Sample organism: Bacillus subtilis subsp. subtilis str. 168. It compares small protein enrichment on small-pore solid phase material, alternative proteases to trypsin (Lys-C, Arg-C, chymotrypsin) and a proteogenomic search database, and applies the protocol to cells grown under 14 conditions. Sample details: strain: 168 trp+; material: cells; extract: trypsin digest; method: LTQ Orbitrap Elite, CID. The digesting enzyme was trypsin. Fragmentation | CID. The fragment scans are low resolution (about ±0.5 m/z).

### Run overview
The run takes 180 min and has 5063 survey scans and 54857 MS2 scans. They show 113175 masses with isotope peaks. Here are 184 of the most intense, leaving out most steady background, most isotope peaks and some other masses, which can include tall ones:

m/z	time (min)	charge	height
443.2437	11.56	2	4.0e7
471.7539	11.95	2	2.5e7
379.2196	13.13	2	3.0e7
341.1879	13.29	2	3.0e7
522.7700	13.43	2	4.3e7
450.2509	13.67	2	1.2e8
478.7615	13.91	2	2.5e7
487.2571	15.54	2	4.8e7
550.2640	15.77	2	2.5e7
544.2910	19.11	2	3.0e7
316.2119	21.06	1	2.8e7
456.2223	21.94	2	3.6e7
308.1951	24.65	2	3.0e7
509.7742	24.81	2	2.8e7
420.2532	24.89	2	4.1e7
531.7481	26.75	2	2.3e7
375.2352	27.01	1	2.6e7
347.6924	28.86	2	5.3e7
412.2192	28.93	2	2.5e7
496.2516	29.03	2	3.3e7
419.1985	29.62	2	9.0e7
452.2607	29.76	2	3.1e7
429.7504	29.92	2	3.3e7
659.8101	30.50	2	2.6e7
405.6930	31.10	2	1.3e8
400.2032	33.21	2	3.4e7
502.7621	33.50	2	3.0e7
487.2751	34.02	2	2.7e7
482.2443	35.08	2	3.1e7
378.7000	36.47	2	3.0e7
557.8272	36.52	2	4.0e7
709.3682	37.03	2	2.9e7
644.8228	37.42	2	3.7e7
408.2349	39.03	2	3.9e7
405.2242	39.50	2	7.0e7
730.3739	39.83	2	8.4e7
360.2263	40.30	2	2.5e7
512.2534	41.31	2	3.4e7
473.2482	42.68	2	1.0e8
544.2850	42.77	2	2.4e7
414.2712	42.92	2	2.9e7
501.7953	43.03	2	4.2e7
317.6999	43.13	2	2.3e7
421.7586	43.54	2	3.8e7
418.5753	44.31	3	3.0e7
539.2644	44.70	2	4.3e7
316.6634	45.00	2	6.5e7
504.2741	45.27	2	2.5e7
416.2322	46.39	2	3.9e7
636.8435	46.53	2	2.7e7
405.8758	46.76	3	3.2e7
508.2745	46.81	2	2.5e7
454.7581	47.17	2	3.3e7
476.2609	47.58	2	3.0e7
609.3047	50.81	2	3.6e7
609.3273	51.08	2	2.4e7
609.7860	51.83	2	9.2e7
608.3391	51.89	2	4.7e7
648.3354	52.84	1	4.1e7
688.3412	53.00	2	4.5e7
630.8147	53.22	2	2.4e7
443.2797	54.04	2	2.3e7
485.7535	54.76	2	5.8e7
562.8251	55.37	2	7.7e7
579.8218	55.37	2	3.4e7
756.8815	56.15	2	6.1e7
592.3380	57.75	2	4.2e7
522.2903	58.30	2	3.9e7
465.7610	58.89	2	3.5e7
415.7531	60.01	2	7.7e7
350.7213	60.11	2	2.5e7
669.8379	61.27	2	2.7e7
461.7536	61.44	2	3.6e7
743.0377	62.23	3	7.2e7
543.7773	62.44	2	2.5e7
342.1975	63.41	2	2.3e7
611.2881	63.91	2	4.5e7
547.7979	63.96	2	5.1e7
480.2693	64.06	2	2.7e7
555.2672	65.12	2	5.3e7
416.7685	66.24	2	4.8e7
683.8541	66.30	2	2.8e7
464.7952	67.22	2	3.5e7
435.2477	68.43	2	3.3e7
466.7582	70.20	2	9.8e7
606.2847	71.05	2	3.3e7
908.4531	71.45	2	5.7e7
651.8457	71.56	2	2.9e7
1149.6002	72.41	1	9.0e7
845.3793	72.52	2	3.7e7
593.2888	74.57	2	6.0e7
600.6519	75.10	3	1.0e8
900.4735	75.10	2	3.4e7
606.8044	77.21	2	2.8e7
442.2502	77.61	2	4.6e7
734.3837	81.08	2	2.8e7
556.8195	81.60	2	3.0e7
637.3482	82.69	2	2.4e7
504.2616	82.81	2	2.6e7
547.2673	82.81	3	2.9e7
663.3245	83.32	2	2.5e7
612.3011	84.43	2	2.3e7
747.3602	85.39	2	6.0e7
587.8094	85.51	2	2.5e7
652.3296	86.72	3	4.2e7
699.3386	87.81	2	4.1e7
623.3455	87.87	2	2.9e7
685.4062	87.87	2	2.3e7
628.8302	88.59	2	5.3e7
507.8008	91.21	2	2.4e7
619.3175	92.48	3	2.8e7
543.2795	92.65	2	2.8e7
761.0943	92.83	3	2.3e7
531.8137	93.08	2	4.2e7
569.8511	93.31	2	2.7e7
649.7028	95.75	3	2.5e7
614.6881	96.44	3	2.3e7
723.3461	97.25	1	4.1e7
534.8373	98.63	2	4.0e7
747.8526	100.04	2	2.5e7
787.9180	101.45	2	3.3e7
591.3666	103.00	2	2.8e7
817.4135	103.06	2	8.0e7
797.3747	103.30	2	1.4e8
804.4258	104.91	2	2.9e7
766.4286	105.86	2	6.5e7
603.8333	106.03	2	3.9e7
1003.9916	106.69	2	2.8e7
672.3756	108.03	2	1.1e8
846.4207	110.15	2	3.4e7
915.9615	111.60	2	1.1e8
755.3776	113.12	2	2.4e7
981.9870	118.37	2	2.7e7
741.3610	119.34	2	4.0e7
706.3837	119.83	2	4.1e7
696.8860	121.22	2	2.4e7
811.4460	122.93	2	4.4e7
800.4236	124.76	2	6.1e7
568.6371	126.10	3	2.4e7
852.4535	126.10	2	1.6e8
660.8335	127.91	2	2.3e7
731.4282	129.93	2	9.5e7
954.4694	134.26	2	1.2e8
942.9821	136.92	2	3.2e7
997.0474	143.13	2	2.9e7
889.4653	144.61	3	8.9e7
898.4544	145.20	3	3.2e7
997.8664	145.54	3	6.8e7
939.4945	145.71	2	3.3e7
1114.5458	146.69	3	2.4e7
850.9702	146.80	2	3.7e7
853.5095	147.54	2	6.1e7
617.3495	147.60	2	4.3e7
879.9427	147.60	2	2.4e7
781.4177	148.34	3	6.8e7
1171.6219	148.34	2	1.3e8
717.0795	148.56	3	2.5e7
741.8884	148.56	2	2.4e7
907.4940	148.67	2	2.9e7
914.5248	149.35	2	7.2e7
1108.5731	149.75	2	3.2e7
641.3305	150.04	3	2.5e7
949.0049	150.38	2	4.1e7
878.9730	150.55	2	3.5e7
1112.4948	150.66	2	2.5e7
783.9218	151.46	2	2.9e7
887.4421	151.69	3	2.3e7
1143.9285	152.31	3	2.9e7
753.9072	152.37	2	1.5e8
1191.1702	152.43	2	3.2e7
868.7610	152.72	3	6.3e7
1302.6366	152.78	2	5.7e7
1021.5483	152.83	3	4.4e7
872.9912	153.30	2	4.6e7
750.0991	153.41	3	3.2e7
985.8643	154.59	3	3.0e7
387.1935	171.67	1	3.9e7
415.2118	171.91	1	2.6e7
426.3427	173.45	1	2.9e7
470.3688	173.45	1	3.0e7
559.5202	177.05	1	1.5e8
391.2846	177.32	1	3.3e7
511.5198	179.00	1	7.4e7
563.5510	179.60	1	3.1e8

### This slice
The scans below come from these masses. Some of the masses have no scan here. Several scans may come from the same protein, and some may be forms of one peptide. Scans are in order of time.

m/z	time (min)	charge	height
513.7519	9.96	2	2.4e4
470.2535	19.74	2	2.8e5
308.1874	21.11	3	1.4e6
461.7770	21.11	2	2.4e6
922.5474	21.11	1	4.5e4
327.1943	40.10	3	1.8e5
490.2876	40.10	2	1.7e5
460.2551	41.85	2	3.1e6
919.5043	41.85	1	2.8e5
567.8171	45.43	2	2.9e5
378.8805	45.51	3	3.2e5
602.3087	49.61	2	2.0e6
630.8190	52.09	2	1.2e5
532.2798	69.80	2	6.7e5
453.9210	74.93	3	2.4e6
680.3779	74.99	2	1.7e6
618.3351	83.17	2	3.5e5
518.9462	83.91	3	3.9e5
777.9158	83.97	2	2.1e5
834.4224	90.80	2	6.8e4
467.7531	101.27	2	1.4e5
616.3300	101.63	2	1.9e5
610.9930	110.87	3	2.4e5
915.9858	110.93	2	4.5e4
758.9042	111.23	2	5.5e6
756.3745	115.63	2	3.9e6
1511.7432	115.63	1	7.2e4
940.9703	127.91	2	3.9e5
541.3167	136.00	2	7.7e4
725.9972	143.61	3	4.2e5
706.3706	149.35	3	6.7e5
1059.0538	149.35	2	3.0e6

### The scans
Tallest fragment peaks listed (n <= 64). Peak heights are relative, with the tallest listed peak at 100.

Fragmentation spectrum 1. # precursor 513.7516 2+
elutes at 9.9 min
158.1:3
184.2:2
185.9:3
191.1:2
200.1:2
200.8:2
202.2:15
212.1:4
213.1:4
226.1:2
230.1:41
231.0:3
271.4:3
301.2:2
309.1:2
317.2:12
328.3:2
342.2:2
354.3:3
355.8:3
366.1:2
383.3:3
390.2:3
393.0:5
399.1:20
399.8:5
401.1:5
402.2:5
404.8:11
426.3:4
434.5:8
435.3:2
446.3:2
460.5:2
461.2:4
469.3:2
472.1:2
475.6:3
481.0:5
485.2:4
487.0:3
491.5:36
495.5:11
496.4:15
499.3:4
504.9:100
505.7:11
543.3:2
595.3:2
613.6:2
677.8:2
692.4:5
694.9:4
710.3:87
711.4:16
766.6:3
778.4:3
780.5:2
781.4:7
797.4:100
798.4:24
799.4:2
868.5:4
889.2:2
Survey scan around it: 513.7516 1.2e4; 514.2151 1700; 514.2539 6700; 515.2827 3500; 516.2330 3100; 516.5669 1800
Peak assignments: 158.1 y1-NH3; 202.2 a2; 212.1 b2-H2O; 230.1 b2; 317.2 b3; 355.8 y6++; 383.3 y3; 399.1 y7++; 504.9 prec-H2O++; 692.4 y6-H2O; 710.3 y6; 711.4 y6 isotope; 781.4 b7; 797.4 y7; 798.4 y7 isotope; 868.5 y8
Suggested sequence: [+57.0215]-TASPETHAR
Confidence: 0.80

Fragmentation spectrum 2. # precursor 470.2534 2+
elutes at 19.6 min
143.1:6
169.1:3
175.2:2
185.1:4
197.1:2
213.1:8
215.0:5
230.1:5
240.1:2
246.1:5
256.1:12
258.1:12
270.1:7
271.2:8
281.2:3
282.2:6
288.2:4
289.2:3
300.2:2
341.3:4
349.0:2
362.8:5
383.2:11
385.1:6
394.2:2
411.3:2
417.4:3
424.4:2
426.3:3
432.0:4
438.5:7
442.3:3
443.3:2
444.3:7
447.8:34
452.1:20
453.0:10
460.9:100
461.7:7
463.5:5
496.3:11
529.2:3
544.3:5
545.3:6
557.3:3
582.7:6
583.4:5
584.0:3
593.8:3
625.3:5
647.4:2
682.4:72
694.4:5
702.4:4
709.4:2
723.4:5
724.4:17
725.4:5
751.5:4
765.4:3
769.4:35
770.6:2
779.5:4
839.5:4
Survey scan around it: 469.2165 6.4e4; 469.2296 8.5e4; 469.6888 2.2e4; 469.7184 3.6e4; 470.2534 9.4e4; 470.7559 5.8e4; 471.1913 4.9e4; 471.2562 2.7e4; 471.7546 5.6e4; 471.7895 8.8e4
Peak assignments: 143.1 a1; 175.2 y1; 230.1 a2; 240.1 b2-H2O; 246.1 y2; 258.1 b2; 383.2 y3; 426.3 b4-H2O; 444.3 b4; 460.9 prec-H2O++; 496.3 y4; 557.3 b5; 625.3 y5; 682.4 y6; 694.4 b6; 765.4 b7; 769.4 y7; 770.6 y7 isotope
Suggested sequence: [+57.0215]-ISGEIHAR
Confidence: 0.75

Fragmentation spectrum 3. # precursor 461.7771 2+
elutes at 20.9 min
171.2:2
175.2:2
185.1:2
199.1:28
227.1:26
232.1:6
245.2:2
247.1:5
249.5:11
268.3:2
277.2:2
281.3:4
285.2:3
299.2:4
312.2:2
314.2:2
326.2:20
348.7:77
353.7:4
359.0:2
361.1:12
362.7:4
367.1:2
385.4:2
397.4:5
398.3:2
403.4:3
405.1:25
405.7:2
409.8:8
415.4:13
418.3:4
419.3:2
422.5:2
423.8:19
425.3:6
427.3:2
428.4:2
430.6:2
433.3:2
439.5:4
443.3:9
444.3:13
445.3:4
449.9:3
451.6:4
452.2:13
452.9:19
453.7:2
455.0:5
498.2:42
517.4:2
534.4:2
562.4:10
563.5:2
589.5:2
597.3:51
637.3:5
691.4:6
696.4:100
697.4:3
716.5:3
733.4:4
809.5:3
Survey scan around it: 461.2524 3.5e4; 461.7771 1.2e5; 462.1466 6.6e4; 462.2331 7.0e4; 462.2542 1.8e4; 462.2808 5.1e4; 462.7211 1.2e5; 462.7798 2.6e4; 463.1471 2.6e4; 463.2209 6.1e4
Peak assignments: 175.2 y1; 199.1 a2; 227.1 b2; 232.1 y2; 249.5 y4++; 299.2 y5++; 326.2 b3; 348.7 y6++; 361.1 y3; 397.4 a4; 405.1 y7++; 425.3 b4; 452.9 prec-H2O++; 498.2 y4; 562.4 b5; 563.5 b5 isotope; 597.3 y5; 691.4 b6; 696.4 y6; 697.4 y6 isotope; 809.5 y7
Suggested sequence: IIVVHEGR
Confidence: 0.99

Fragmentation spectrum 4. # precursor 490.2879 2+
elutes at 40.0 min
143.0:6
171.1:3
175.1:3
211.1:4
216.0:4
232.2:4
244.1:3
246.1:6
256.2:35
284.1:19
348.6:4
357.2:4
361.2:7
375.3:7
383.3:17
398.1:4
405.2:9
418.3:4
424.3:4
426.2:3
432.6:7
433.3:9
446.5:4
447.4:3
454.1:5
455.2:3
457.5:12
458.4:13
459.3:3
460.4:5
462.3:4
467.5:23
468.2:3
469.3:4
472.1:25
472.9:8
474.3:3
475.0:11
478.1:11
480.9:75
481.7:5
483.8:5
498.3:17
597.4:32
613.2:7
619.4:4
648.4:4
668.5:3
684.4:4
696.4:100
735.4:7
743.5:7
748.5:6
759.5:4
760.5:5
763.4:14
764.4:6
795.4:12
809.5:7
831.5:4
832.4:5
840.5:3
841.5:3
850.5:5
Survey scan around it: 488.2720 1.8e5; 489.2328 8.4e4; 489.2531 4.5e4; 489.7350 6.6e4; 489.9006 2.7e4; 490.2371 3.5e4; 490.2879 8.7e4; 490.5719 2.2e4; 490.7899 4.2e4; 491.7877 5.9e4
Compared with scan 3, this peptide measures about 57.02 Da heavier. Recurring here: that scan's y1, y2, y3, y4, y5, y6, y7 and y7++. Shifted by that mass: that scan's b2 to 284.1, b3 to 383.3, b5 to 619.4, b6 to 748.5.
Peak assignments: 171.1 b1; 175.1 y1; 232.2 y2; 256.2 a2; 284.1 b2; 361.2 y3; 383.3 b3; 405.2 y7++; 480.9 prec-H2O++; 498.3 y4; 597.4 y5; 619.4 b5; 696.4 y6; 748.5 b6; 809.5 y7
Suggested sequence: [+57.0215]-IIVVHEGR
Confidence: 0.85

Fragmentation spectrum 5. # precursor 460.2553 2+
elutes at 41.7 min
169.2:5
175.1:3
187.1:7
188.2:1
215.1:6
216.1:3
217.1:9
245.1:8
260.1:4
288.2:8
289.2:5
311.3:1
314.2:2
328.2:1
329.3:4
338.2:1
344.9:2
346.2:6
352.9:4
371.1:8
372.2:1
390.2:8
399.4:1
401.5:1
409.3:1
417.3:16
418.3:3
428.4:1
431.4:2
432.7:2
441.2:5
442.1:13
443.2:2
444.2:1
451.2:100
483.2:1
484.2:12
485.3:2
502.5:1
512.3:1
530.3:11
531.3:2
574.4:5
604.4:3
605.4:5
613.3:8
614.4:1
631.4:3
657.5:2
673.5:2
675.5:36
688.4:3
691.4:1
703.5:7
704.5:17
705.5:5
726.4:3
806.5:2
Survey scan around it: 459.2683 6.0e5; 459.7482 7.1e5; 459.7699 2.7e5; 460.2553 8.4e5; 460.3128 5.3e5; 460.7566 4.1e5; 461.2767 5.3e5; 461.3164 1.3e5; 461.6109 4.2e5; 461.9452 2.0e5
Peak assignments: 175.1 y1; 215.1 y2-NH3; 217.1 a2; 245.1 b2; 289.2 y3; 346.2 b3; 390.2 y4; 451.2 prec-H2O++; 530.3 b5; 531.3 b5 isotope; 574.4 y6; 613.3 b6-H2O; 614.4 b6-H2O isotope; 631.4 b6; 675.5 y7; 688.4 b7; 806.5 y8
Suggested sequence: IMTLATGGR
Confidence: 0.99

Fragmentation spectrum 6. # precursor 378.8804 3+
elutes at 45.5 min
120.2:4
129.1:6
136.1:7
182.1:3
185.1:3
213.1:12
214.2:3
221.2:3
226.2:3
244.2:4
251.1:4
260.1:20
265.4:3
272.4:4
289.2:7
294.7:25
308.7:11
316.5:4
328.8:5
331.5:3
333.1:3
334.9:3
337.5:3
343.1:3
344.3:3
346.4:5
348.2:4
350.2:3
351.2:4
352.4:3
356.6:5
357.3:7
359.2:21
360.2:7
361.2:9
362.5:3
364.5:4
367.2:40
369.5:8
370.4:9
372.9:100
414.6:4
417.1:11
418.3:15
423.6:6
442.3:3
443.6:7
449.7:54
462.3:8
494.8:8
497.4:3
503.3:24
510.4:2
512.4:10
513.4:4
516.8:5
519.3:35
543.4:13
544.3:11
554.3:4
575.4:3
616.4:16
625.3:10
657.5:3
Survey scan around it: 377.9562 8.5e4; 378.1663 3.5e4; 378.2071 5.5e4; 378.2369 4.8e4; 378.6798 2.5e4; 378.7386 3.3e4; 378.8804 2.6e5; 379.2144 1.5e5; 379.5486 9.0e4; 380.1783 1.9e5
Peak assignments: 120.2 imm. F; 260.1 y4++; 289.2 y2; 308.7 b6++; 359.2 b7++; 372.9 prec-H2O+++; 418.3 y3; 503.3 b5; 519.3 y4; 616.4 b6
Suggested sequence: KGLGFITENR
Confidence: 0.98

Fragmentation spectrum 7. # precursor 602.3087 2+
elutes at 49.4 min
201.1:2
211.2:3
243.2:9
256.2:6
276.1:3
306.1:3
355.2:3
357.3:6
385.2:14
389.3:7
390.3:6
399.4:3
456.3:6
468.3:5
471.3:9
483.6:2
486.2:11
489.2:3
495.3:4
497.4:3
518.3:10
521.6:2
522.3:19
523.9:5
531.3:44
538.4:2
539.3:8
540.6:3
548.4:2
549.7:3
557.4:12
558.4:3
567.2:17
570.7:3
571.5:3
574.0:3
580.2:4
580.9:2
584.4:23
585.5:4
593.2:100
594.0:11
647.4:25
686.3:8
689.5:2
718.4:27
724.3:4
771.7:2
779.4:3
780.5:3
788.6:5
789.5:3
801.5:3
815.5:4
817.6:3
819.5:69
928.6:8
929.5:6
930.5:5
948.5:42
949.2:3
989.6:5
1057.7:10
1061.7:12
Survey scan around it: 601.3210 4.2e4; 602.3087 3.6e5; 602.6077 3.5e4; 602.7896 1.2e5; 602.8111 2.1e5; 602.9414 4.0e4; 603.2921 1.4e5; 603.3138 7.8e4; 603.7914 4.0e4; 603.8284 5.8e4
Peak assignments: 256.2 b3; 276.1 y2; 357.3 a4; 385.2 b4; 389.3 y3; 468.3 b5-H2O; 486.2 b5; 518.3 y4; 522.3 y9-H2O++; 531.3 y9++; 539.3 b6-H2O; 557.4 b6; 558.4 b6 isotope; 567.2 y10++; 593.2 prec-H2O++; 647.4 y5; 686.3 b7; 718.4 y6; 801.5 y7-H2O; 815.5 b8; 819.5 y7; 928.6 b9; 929.5 b9 isotope; 948.5 y8; 1057.7 b10; 1061.7 y9
Suggested sequence: AALETAEEIEK
Confidence: 0.99

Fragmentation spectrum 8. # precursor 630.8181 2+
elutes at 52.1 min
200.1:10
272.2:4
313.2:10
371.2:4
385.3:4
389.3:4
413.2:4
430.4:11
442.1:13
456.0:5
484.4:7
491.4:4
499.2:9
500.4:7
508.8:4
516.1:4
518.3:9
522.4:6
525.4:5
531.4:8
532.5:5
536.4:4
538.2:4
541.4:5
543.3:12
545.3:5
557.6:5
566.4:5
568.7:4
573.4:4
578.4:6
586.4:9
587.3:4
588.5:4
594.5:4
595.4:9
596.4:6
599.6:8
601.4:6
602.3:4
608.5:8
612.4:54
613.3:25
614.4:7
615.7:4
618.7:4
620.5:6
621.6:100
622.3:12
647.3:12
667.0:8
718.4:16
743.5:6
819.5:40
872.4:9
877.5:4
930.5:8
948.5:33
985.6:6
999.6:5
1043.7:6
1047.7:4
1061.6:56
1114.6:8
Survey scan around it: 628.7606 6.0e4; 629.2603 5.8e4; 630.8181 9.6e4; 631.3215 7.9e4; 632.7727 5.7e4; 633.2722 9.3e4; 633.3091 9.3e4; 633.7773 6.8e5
Relative to scan 7, this peptide measures about 57.02 Da heavier. Shared peaks include that scan's y3, y4, y5, y6, y7, y8, y9 and y9++. Moved by the same mass: that scan's b3 to 313.2, b4 to 442.1, b5 to 543.3, b7 to 743.5, b8 to 872.4.
Peak assignments: 200.1 b2; 313.2 b3; 371.2 y3-H2O; 389.3 y3; 442.1 b4; 518.3 y4; 525.4 b5-H2O; 531.4 y9++; 543.3 b5; 586.4 a6; 621.6 prec-H2O++; 647.3 y5; 718.4 y6; 743.5 b7; 819.5 y7; 872.4 b8; 930.5 y8-H2O; 948.5 y8; 985.6 b9; 1043.7 y9-H2O; 1061.6 y9
Suggested sequence: [+57.0215]-AALETAEEIEK
Confidence: 0.65

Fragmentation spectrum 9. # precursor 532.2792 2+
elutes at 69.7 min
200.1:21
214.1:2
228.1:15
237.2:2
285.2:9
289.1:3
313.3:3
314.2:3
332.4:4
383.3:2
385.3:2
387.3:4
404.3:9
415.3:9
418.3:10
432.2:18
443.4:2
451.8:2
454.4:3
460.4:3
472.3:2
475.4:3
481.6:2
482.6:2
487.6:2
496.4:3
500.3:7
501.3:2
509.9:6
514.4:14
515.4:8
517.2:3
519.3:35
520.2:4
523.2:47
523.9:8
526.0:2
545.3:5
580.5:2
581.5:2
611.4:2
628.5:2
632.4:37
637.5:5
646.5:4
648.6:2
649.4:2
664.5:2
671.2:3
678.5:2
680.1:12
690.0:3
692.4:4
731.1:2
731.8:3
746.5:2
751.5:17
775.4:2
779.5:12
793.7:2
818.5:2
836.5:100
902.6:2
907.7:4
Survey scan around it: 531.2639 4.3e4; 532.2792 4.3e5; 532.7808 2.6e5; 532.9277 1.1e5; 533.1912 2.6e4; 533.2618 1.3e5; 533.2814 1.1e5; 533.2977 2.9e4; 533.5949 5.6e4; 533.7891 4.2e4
Against scan 6, this peptide measures about 71.08 Da lighter. Recurring here: scan 6's y2, y3 and y4. Shifted by that mass: that scan's b5 to 432.2 (b4 here), b6 to 545.3 (b5 here).
Peak assignments: 200.1 a2; 228.1 b2; 285.2 b3; 289.1 y2; 404.3 a4; 418.3 y3; 432.2 b4; 475.4 y8++; 519.3 y4; 520.2 y4 isotope; 523.2 prec-H2O++; 545.3 b5; 632.4 y5; 646.5 b6; 775.4 b7; 779.5 y6; 836.5 y7
Suggested sequence: [+57.0215]-GLGFITENR
Confidence: 0.85

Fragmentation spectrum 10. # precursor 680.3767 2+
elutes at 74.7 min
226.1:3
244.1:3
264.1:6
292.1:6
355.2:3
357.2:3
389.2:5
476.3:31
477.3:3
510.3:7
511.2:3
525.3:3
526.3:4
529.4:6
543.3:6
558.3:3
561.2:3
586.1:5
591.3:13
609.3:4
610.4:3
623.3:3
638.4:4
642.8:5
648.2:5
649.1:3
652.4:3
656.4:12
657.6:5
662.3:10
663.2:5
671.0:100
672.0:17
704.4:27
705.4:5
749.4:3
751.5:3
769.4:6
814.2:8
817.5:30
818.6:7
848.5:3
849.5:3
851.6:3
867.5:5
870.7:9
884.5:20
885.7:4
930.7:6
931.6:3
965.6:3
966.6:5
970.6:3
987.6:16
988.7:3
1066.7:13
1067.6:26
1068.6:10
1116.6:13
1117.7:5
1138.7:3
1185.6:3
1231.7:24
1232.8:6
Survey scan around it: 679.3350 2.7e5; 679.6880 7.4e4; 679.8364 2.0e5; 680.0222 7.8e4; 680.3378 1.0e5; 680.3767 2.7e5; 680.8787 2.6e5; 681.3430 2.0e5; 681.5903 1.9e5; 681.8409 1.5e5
Peak assignments: 226.1 b2-H2O; 244.1 b2; 355.2 b3-H2O; 357.2 y3-H2O; 476.3 y4; 477.3 y4 isotope; 525.3 b5-H2O; 526.3 b5-NH3; 543.3 b5; 591.3 y5; 638.4 b6-H2O; 656.4 b6; 657.6 b6 isotope; 671.0 prec-H2O++; 704.4 y6; 705.4 y6 isotope; 751.5 b7-H2O; 769.4 b7; 817.5 y7; 818.6 y7 isotope; 867.5 b8-NH3; 884.5 b8; 885.7 b8 isotope; 930.7 y8; 931.6 y8 isotope; 970.6 y9-NH3; 987.6 y9; 988.7 y9 isotope; 1116.6 y10; 1117.7 y10 isotope; 1185.6 b11; 1231.7 y11; 1232.8 y11 isotope
Suggested sequence: KDEGLLLDTSIR
Confidence: 0.99

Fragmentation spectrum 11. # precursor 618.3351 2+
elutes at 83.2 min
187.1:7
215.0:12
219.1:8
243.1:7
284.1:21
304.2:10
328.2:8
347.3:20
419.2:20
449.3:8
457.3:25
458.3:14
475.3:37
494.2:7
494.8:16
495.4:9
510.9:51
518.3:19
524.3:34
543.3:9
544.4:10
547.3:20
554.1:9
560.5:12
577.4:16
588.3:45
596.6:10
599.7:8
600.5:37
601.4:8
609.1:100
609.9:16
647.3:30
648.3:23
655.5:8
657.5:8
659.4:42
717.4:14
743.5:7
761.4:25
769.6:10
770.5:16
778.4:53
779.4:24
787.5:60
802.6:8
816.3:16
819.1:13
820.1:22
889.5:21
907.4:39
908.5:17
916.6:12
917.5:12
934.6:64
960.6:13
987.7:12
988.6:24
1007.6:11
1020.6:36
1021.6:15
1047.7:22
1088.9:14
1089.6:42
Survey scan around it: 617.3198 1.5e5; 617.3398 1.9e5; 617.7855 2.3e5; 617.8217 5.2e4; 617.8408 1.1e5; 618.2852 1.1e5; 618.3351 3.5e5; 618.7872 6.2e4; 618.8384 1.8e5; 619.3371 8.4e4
Peak assignments: 284.1 b3-H2O; 347.3 y3; 449.3 b4; 457.3 y4-H2O; 475.3 y4; 524.3 y9++; 577.4 b5; 588.3 y5; 609.1 prec-H2O++; 659.4 y6; 743.5 b7-H2O; 761.4 b7; 787.5 y7; 889.5 b8; 934.6 y8; 960.6 b9; 1047.7 y9; 1089.6 b10
Suggested sequence: STLFQALQAEK
Confidence: 0.99

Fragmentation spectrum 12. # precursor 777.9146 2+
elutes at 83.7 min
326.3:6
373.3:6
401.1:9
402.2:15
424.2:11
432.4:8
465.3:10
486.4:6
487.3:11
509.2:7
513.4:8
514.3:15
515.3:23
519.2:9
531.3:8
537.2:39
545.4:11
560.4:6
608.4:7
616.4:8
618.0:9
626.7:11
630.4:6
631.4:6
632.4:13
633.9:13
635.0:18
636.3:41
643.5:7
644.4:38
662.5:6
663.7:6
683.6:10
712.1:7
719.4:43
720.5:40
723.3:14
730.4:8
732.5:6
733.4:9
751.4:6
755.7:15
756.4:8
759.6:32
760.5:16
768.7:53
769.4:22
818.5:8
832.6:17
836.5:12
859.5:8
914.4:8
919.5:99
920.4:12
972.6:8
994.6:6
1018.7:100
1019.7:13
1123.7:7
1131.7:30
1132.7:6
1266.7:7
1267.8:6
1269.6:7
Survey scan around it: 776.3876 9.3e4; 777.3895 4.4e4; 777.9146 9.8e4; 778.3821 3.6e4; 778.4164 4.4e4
Peak assignments: 424.2 b5; 432.4 y4; 509.2 a6; 519.2 b6-H2O; 537.2 b6; 545.4 y5; 608.4 a7; 632.4 y6; 635.0 y12++; 636.3 b7; 719.4 y7; 723.3 b8; 768.7 prec-H2O++; 818.5 b9-H2O; 832.6 y8; 836.5 b9; 919.5 y9; 920.4 y9 isotope; 1018.7 y10; 1019.7 y10 isotope; 1123.7 b12; 1131.7 y11; 1132.7 y11 isotope
Suggested sequence: N[+0.9840]GGGHIVSISSLGSIR
Confidence: 0.98

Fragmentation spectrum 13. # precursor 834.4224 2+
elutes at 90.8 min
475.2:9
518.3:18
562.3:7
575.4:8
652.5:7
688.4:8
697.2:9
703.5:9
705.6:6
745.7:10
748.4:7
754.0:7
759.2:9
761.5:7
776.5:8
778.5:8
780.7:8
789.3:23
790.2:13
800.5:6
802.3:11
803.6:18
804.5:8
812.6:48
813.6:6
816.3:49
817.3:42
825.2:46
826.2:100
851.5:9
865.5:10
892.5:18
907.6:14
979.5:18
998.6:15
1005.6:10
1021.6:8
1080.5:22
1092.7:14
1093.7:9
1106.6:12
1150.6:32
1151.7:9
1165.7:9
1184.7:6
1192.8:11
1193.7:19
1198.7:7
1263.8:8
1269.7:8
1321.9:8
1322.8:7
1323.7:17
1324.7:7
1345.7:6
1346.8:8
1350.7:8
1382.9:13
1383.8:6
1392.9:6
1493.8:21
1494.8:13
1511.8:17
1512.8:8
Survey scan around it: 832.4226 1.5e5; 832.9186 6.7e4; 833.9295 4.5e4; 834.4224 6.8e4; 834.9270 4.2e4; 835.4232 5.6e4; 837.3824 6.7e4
Peak assignments: 518.3 y4; 562.3 b4; 761.5 y6; 776.5 b6; 825.2 prec-H2O++; 892.5 y7; 907.6 b7; 1005.6 y8; 1021.6 b8; 1106.6 y9; 1150.6 b9; 1151.7 b9 isotope; 1263.8 b10; 1269.7 y10; 1346.8 b11-H2O; 1382.9 y11; 1383.8 y11 isotope; 1493.8 b12; 1511.8 y12; 1512.8 y12 isotope
Suggested sequence: REIYTLMNELTER
Confidence: 0.99

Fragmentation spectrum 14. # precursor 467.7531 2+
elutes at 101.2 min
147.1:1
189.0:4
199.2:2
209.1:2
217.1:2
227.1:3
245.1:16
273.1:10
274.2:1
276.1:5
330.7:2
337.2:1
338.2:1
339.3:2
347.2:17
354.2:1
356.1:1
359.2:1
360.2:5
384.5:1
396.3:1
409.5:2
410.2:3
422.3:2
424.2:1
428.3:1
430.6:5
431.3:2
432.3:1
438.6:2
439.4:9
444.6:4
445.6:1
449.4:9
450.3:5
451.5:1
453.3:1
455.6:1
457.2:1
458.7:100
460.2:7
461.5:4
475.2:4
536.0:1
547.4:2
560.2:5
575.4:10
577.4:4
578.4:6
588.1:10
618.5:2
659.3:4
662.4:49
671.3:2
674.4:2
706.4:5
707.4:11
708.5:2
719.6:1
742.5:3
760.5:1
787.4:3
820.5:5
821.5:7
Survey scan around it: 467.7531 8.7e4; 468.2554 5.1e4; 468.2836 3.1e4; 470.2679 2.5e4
Compared with scan 11, the neutral mass is about 301.16 Da lighter. The peaks in common include that scan's y4 and y7. Shifted by that mass: scan 11's b7 to 460.2 (b4 here).
Peak assignments: 347.2 y3 or b3; 458.7 prec-H2O++; 460.2 b4; 475.2 y4; 560.2 a5; 588.1 y5 or b5; 787.4 y7
Suggested sequence: FQALQAEK
Confidence: 0.98

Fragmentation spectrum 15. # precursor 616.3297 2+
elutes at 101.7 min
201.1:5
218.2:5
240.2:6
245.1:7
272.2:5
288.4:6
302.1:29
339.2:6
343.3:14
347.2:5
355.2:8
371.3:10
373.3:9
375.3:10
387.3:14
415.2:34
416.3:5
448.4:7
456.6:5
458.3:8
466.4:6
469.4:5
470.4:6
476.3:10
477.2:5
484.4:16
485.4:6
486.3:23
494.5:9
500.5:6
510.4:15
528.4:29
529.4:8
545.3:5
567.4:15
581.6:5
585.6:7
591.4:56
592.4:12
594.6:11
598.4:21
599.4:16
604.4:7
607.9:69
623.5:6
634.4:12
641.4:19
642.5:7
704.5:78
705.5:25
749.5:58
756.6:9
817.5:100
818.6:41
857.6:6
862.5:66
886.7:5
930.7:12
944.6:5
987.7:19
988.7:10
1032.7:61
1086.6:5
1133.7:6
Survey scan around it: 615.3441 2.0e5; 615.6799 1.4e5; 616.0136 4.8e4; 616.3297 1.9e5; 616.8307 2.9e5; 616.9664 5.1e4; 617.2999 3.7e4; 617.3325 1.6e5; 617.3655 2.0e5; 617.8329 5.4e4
Compared with scan 10, the neutral mass is about 128.09 Da lighter. The peaks in common include that scan's y4, y5, y6, y7, y8 and y9. Shifted by that mass: that scan's b5 to 415.2 (b4 here), b6 to 528.4 (b5 here), b7 to 641.4 (b6 here), b8 to 756.6 (b7 here).
Peak assignments: 245.1 b2; 288.4 y2; 302.1 b3; 375.3 y3; 387.3 a4; 415.2 b4; 416.3 b4 isotope; 458.3 y4-H2O; 476.3 y4; 494.5 y9++; 510.4 b5-H2O; 528.4 b5; 529.4 b5 isotope; 591.4 y5; 592.4 y5 isotope; 623.5 b6-H2O; 641.4 b6; 642.5 b6 isotope; 704.5 y6; 705.5 y6 isotope; 756.6 b7; 817.5 y7; 818.6 y7 isotope; 857.6 b8; 930.7 y8; 944.6 b9; 987.7 y9; 988.7 y9 isotope
Suggested sequence: DEGLLLDTSIR
Confidence: 0.99

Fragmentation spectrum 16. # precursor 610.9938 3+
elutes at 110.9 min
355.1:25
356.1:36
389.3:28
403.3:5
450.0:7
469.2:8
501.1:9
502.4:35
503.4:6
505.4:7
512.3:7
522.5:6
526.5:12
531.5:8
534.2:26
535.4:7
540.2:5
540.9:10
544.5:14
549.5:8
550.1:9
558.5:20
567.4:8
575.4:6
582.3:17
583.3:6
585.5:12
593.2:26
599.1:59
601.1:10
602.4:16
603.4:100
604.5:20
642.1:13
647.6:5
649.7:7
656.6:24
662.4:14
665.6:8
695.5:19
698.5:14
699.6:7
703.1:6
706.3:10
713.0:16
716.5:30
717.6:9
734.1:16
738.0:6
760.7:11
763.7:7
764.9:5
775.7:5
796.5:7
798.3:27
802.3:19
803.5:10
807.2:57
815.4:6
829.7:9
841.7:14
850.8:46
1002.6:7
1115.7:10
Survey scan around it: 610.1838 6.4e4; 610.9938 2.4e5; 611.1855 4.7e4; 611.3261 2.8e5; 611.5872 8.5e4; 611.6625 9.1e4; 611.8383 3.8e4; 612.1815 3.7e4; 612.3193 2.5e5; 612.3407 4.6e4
Peak assignments: 389.3 y3; 403.3 b4-H2O; 502.4 y4; 503.4 y4 isotope; 534.2 b5; 535.4 b5 isotope; 549.5 b10-H2O++; 558.5 b10++; 585.5 y10++ or y5-H2O; 603.4 y5; 604.5 y5 isotope; 649.7 y11++; 662.4 b6; 665.6 b12++; 698.5 y6-H2O; 699.6 y6-H2O isotope; 706.3 y12++; 713.0 b13-H2O++; 716.5 y6; 717.6 y6 isotope; 763.7 y13++; 807.2 y14++; 841.7 y15-H2O++; 850.8 y15++; 1002.6 b9; 1115.7 b10
Suggested sequence: MSSDLKPDQLLTIVDR
Confidence: 0.99

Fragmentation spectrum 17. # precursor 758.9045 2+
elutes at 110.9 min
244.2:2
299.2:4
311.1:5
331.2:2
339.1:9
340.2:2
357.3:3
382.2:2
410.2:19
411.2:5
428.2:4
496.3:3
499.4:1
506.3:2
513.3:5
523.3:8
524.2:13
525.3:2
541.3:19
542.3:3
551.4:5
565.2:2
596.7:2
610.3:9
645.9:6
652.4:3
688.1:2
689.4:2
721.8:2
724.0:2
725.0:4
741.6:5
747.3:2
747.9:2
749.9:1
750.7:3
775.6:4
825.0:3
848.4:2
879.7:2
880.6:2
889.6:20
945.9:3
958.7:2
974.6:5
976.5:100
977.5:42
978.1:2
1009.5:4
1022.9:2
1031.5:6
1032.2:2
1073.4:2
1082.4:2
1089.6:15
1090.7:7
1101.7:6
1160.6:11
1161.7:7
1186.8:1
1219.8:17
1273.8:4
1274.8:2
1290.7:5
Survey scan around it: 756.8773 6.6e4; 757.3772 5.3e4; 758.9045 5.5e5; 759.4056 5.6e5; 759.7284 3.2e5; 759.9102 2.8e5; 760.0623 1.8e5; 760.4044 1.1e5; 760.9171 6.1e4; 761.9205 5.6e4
Peak assignments: 331.2 y3; 339.1 b3-H2O; 357.3 b3; 410.2 b4-H2O; 428.2 b4; 513.3 a5; 523.3 b5-H2O; 524.2 b5-NH3; 525.3 b5-NH3 isotope; 541.3 b5; 542.3 b5 isotope; 565.2 y5; 610.3 a6; 652.4 y6; 976.5 y9; 977.5 y9 isotope; 1089.6 y10; 1090.7 y10 isotope; 1160.6 y11; 1161.7 y11 isotope
Suggested sequence: ENIALPNLSSFSPK
Confidence: 0.99

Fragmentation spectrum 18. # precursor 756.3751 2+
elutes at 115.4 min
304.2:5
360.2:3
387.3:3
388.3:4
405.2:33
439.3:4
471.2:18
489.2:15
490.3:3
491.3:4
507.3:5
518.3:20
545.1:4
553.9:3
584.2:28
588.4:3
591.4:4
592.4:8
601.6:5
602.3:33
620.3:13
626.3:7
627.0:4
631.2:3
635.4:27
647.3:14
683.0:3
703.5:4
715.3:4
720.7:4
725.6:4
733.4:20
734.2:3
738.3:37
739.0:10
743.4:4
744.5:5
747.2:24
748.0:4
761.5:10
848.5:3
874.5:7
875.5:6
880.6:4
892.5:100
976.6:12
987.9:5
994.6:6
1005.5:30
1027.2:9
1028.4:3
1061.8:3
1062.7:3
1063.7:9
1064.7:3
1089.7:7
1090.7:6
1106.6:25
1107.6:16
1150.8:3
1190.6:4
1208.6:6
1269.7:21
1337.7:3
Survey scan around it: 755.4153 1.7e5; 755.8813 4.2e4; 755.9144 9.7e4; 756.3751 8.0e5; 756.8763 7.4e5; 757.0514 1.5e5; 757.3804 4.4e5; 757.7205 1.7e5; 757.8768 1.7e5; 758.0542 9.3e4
Against scan 13, the neutral mass is about 156.09 Da lighter. The peaks in common include that scan's y4, y6, y7, y8, y9 and y10. Moved by the same mass: that scan's b6 to 620.3 (b5 here), b9 to 994.6 (b8 here), b12 to 1337.7 (b11 here).
Peak assignments: 304.2 y2; 387.3 y3-H2O; 405.2 y3; 489.2 b4-H2O; 507.3 b4; 518.3 y4; 553.9 y9++; 592.4 a5; 602.3 b5-H2O; 620.3 b5; 635.4 y10++; 647.3 y5; 733.4 b6-H2O; 734.2 b6-H2O isotope; 743.4 y6-H2O; 761.5 y6; 848.5 b7-NH3; 874.5 y7-H2O; 892.5 y7; 976.6 b8-H2O; 994.6 b8; 1005.5 y8; 1106.6 y9; 1190.6 b10-H2O; 1208.6 b10; 1269.7 y10; 1337.7 b11
Suggested sequence: EIYTLMNELTER
Confidence: 0.99

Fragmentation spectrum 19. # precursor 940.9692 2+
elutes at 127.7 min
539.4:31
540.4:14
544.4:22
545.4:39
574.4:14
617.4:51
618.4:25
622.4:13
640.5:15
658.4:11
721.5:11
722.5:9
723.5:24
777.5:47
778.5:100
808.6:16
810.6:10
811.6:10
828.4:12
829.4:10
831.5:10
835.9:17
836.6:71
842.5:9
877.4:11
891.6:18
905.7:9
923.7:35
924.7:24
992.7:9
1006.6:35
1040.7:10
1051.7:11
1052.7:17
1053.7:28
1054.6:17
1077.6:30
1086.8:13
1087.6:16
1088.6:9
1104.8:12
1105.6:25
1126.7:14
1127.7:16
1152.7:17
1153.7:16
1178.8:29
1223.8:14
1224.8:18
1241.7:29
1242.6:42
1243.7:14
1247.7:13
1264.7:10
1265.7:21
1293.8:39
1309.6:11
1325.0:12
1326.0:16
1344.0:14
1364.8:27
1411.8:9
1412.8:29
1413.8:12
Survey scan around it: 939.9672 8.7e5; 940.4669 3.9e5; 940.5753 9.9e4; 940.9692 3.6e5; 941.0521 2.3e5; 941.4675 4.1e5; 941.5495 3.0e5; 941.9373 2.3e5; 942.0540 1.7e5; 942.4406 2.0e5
Peak assignments: 617.4 y5; 618.4 y5 isotope; 622.4 b7-H2O; 640.5 b7; 777.5 y6; 842.5 b9; 1086.8 b11-H2O; 1104.8 b11; 1126.7 y9; 1241.7 y10; 1264.7 b12; 1411.8 y12
Suggested sequence: GVSLLGIDSVYC[+57.0215]PMDVR
Confidence: 0.90

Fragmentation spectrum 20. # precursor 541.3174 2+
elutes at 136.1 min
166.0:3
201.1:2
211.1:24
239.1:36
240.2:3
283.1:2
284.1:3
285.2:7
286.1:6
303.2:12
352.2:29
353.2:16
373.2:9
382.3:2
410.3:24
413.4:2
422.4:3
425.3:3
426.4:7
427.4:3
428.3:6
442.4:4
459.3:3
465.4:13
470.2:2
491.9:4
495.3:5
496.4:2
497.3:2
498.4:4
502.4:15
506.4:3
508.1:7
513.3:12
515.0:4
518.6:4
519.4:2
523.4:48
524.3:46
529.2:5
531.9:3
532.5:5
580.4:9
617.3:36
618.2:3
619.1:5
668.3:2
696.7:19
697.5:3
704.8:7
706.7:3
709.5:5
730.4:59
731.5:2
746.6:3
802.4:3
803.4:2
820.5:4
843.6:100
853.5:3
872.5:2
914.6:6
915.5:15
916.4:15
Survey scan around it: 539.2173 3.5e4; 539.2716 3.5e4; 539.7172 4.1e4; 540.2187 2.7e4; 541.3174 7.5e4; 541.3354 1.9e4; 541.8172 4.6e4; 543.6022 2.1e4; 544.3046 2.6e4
Peak assignments: 211.1 a2; 239.1 b2; 352.2 b3; 373.2 y3; 465.4 b4; 502.4 y4; 580.4 b5; 617.3 y5; 618.2 y5 isotope; 709.5 b6; 730.4 y6; 731.5 y6 isotope; 843.6 y7
Suggested sequence: [+26.0157]-VLILDEPTR
Confidence: 0.70

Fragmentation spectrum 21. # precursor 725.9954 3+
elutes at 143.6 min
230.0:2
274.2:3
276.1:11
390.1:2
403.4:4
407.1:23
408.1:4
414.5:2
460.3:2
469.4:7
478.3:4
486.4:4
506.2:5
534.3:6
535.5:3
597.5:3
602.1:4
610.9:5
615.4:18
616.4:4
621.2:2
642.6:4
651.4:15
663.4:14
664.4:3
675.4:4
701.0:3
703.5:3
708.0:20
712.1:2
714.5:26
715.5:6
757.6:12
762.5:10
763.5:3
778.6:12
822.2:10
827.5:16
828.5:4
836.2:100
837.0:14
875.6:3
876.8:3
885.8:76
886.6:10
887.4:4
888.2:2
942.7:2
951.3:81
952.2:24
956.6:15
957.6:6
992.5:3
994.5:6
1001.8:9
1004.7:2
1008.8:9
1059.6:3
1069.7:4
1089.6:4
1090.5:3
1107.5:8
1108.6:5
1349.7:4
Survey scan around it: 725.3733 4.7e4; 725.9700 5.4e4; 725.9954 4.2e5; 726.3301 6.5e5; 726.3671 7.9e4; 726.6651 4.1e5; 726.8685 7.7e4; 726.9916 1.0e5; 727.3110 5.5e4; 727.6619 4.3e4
Peak assignments: -
Suggested sequence: unidentified

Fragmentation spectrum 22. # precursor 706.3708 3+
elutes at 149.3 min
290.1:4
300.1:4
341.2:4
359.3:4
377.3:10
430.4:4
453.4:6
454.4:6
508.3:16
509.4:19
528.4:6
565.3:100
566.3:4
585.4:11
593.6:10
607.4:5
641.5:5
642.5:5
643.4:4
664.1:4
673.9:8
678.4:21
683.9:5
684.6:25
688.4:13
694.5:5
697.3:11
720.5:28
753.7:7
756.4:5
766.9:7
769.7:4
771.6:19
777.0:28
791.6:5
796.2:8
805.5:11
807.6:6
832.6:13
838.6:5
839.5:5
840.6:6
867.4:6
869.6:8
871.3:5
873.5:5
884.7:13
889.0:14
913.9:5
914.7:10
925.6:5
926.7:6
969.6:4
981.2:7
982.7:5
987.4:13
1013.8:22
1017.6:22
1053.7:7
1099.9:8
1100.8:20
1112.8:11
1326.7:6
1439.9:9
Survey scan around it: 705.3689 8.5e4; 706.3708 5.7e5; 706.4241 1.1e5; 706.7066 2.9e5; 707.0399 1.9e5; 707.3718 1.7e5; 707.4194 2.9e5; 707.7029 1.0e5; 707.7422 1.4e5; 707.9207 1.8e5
Peak assignments: 290.1 y2; 341.2 b4; 359.3 y3-H2O; 377.3 y3; 454.4 b5; 508.3 y4; 509.4 y9++; 565.3 y5; 566.3 y5 isotope; 585.4 b6; 664.1 b13++; 673.9 y12++; 678.4 y6; 684.6 b7; 720.5 b14++; 766.9 y14++; 771.6 b8; 777.0 b15++; 791.6 y7; 805.5 b16++; 832.6 y15++; 840.6 b9-H2O; 871.3 b17++; 889.0 y16++; 914.7 b18++; 969.6 b10-H2O; 981.2 y18++; 1017.6 y9; 1100.8 b11; 1326.7 b13; 1439.9 b14
Suggested sequence: GVAIIMVSSELPEILGMSDR
Confidence: 0.99

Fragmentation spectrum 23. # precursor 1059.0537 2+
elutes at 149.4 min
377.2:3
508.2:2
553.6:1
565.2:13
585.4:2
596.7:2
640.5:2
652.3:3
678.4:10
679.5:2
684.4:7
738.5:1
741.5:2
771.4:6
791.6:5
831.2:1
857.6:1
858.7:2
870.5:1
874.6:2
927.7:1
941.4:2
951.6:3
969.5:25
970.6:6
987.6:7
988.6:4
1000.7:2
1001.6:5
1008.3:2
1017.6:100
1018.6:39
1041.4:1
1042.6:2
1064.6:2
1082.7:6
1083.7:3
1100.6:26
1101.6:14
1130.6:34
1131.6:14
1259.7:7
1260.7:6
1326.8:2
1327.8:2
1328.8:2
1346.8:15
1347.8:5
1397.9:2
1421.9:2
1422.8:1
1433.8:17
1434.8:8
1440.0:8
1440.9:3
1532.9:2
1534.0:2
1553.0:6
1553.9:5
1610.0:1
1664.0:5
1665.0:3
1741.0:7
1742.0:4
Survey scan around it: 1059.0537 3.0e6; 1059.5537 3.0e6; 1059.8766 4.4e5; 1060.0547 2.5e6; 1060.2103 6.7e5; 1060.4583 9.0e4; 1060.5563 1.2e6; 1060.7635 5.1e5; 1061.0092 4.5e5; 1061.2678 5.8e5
The same neutral mass as scan 22, in a different charge state and at about the same time. Shared peaks include scan 22's b13, b14, y3, y4, y5, y6, y7 and y9.
Peak assignments: 377.2 y3; 508.2 y4; 565.2 y5; 585.4 b6; 678.4 y6; 679.5 y6 isotope; 684.4 b7; 771.4 b8; 791.6 y7; 969.5 b10-H2O; 970.6 b10-H2O isotope; 987.6 b10; 988.6 b10 isotope; 1017.6 y9; 1018.6 y9 isotope; 1082.7 b11-H2O; 1083.7 b11-H2O isotope; 1100.6 b11; 1101.6 b11 isotope; 1130.6 y10; 1131.6 y10 isotope; 1259.7 y11; 1260.7 y11 isotope; 1326.8 b13; 1346.8 y12; 1347.8 y12 isotope; 1421.9 b14-H2O; 1422.8 b14-H2O isotope; 1433.8 y13; 1434.8 y13 isotope; 1440.0 b14; 1440.9 b14 isotope; 1553.0 b15; 1553.9 b15 isotope; 1610.0 b16; 1664.0 y15; 1665.0 y15 isotope; 1741.0 b17; 1742.0 b17 isotope
Suggested sequence: GVAIIMVSSELPEILGMSDR
Confidence: 0.99

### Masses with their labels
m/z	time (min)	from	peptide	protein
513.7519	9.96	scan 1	[+57.0215]-TASPETHAR (uncertain)	rbsA, if the peptide is right
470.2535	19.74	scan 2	[+57.0215]-ISGEIHAR (uncertain)	rbsA, if the peptide is right
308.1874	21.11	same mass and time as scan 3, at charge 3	IIVVHEGR	rbsA
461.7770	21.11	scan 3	IIVVHEGR	rbsA
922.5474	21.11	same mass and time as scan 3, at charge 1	IIVVHEGR	rbsA
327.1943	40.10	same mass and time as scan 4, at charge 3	[+57.0215]-IIVVHEGR	rbsA
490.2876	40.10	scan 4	[+57.0215]-IIVVHEGR	rbsA
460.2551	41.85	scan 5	IMTLATGGR	rbsA
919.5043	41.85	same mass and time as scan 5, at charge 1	IMTLATGGR	rbsA
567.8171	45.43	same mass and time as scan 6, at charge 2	KGLGFITENR	rbsA
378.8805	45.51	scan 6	KGLGFITENR	rbsA
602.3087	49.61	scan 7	AALETAEEIEK	fabL
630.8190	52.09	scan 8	[+57.0215]-AALETAEEIEK (uncertain)	fabL, if the peptide is right
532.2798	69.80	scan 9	[+57.0215]-GLGFITENR	rbsA
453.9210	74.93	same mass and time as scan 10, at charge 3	KDEGLLLDTSIR	rbsA
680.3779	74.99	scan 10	KDEGLLLDTSIR	rbsA
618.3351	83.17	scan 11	STLFQALQAEK	yhfP
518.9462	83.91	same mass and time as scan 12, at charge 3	N[+0.9840]GGGHIVSISSLGSIR	fabL
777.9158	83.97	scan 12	N[+0.9840]GGGHIVSISSLGSIR	fabL
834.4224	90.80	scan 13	REIYTLMNELTER	rbsA
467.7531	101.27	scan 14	FQALQAEK	yhfP
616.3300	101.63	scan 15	DEGLLLDTSIR	rbsA
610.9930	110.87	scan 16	MSSDLKPDQLLTIVDR	yhfP
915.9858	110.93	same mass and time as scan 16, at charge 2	MSSDLKPDQLLTIVDR	yhfP
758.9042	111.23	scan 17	ENIALPNLSSFSPK	rbsA
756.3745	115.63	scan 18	EIYTLMNELTER	rbsA
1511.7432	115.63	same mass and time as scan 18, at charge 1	EIYTLMNELTER	rbsA
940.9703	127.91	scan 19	GVSLLGIDSVYC[+57.0215]PMDVR	yhfP
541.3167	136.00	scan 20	[+26.0157]-VLILDEPTR (uncertain)	rbsA, if the peptide is right
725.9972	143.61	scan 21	unknown	-
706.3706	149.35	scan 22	GVAIIMVSSELPEILGMSDR	rbsA
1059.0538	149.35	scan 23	GVAIIMVSSELPEILGMSDR	rbsA

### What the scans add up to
- Scans 3, 4, 5, 6, 9, 10, 13, 15, 17, 18, 22 and 23: 10 peptides of Ribose import ATP-binding protein RbsA (rbsA, P36947). These scans cover residues 326-361, 430-470 and 485-493 of its 493 residues. Scans 1, 2 and 20 may belong here too.
- Scans 7 and 12: 2 peptides of Enoyl-[acyl-carrier-protein] reductase [NADPH] FabL (fabL, P71079). These scans cover residues 41-51 and 131-146 of its 250 residues. Scan 8 may belong here too.
- Scans 11, 14, 16 and 19: 4 peptides of Putative quinone oxidoreductase YhfP (yhfP, O07615). These scans cover residues 2-12, 265-281 and 288-303 of its 330 residues.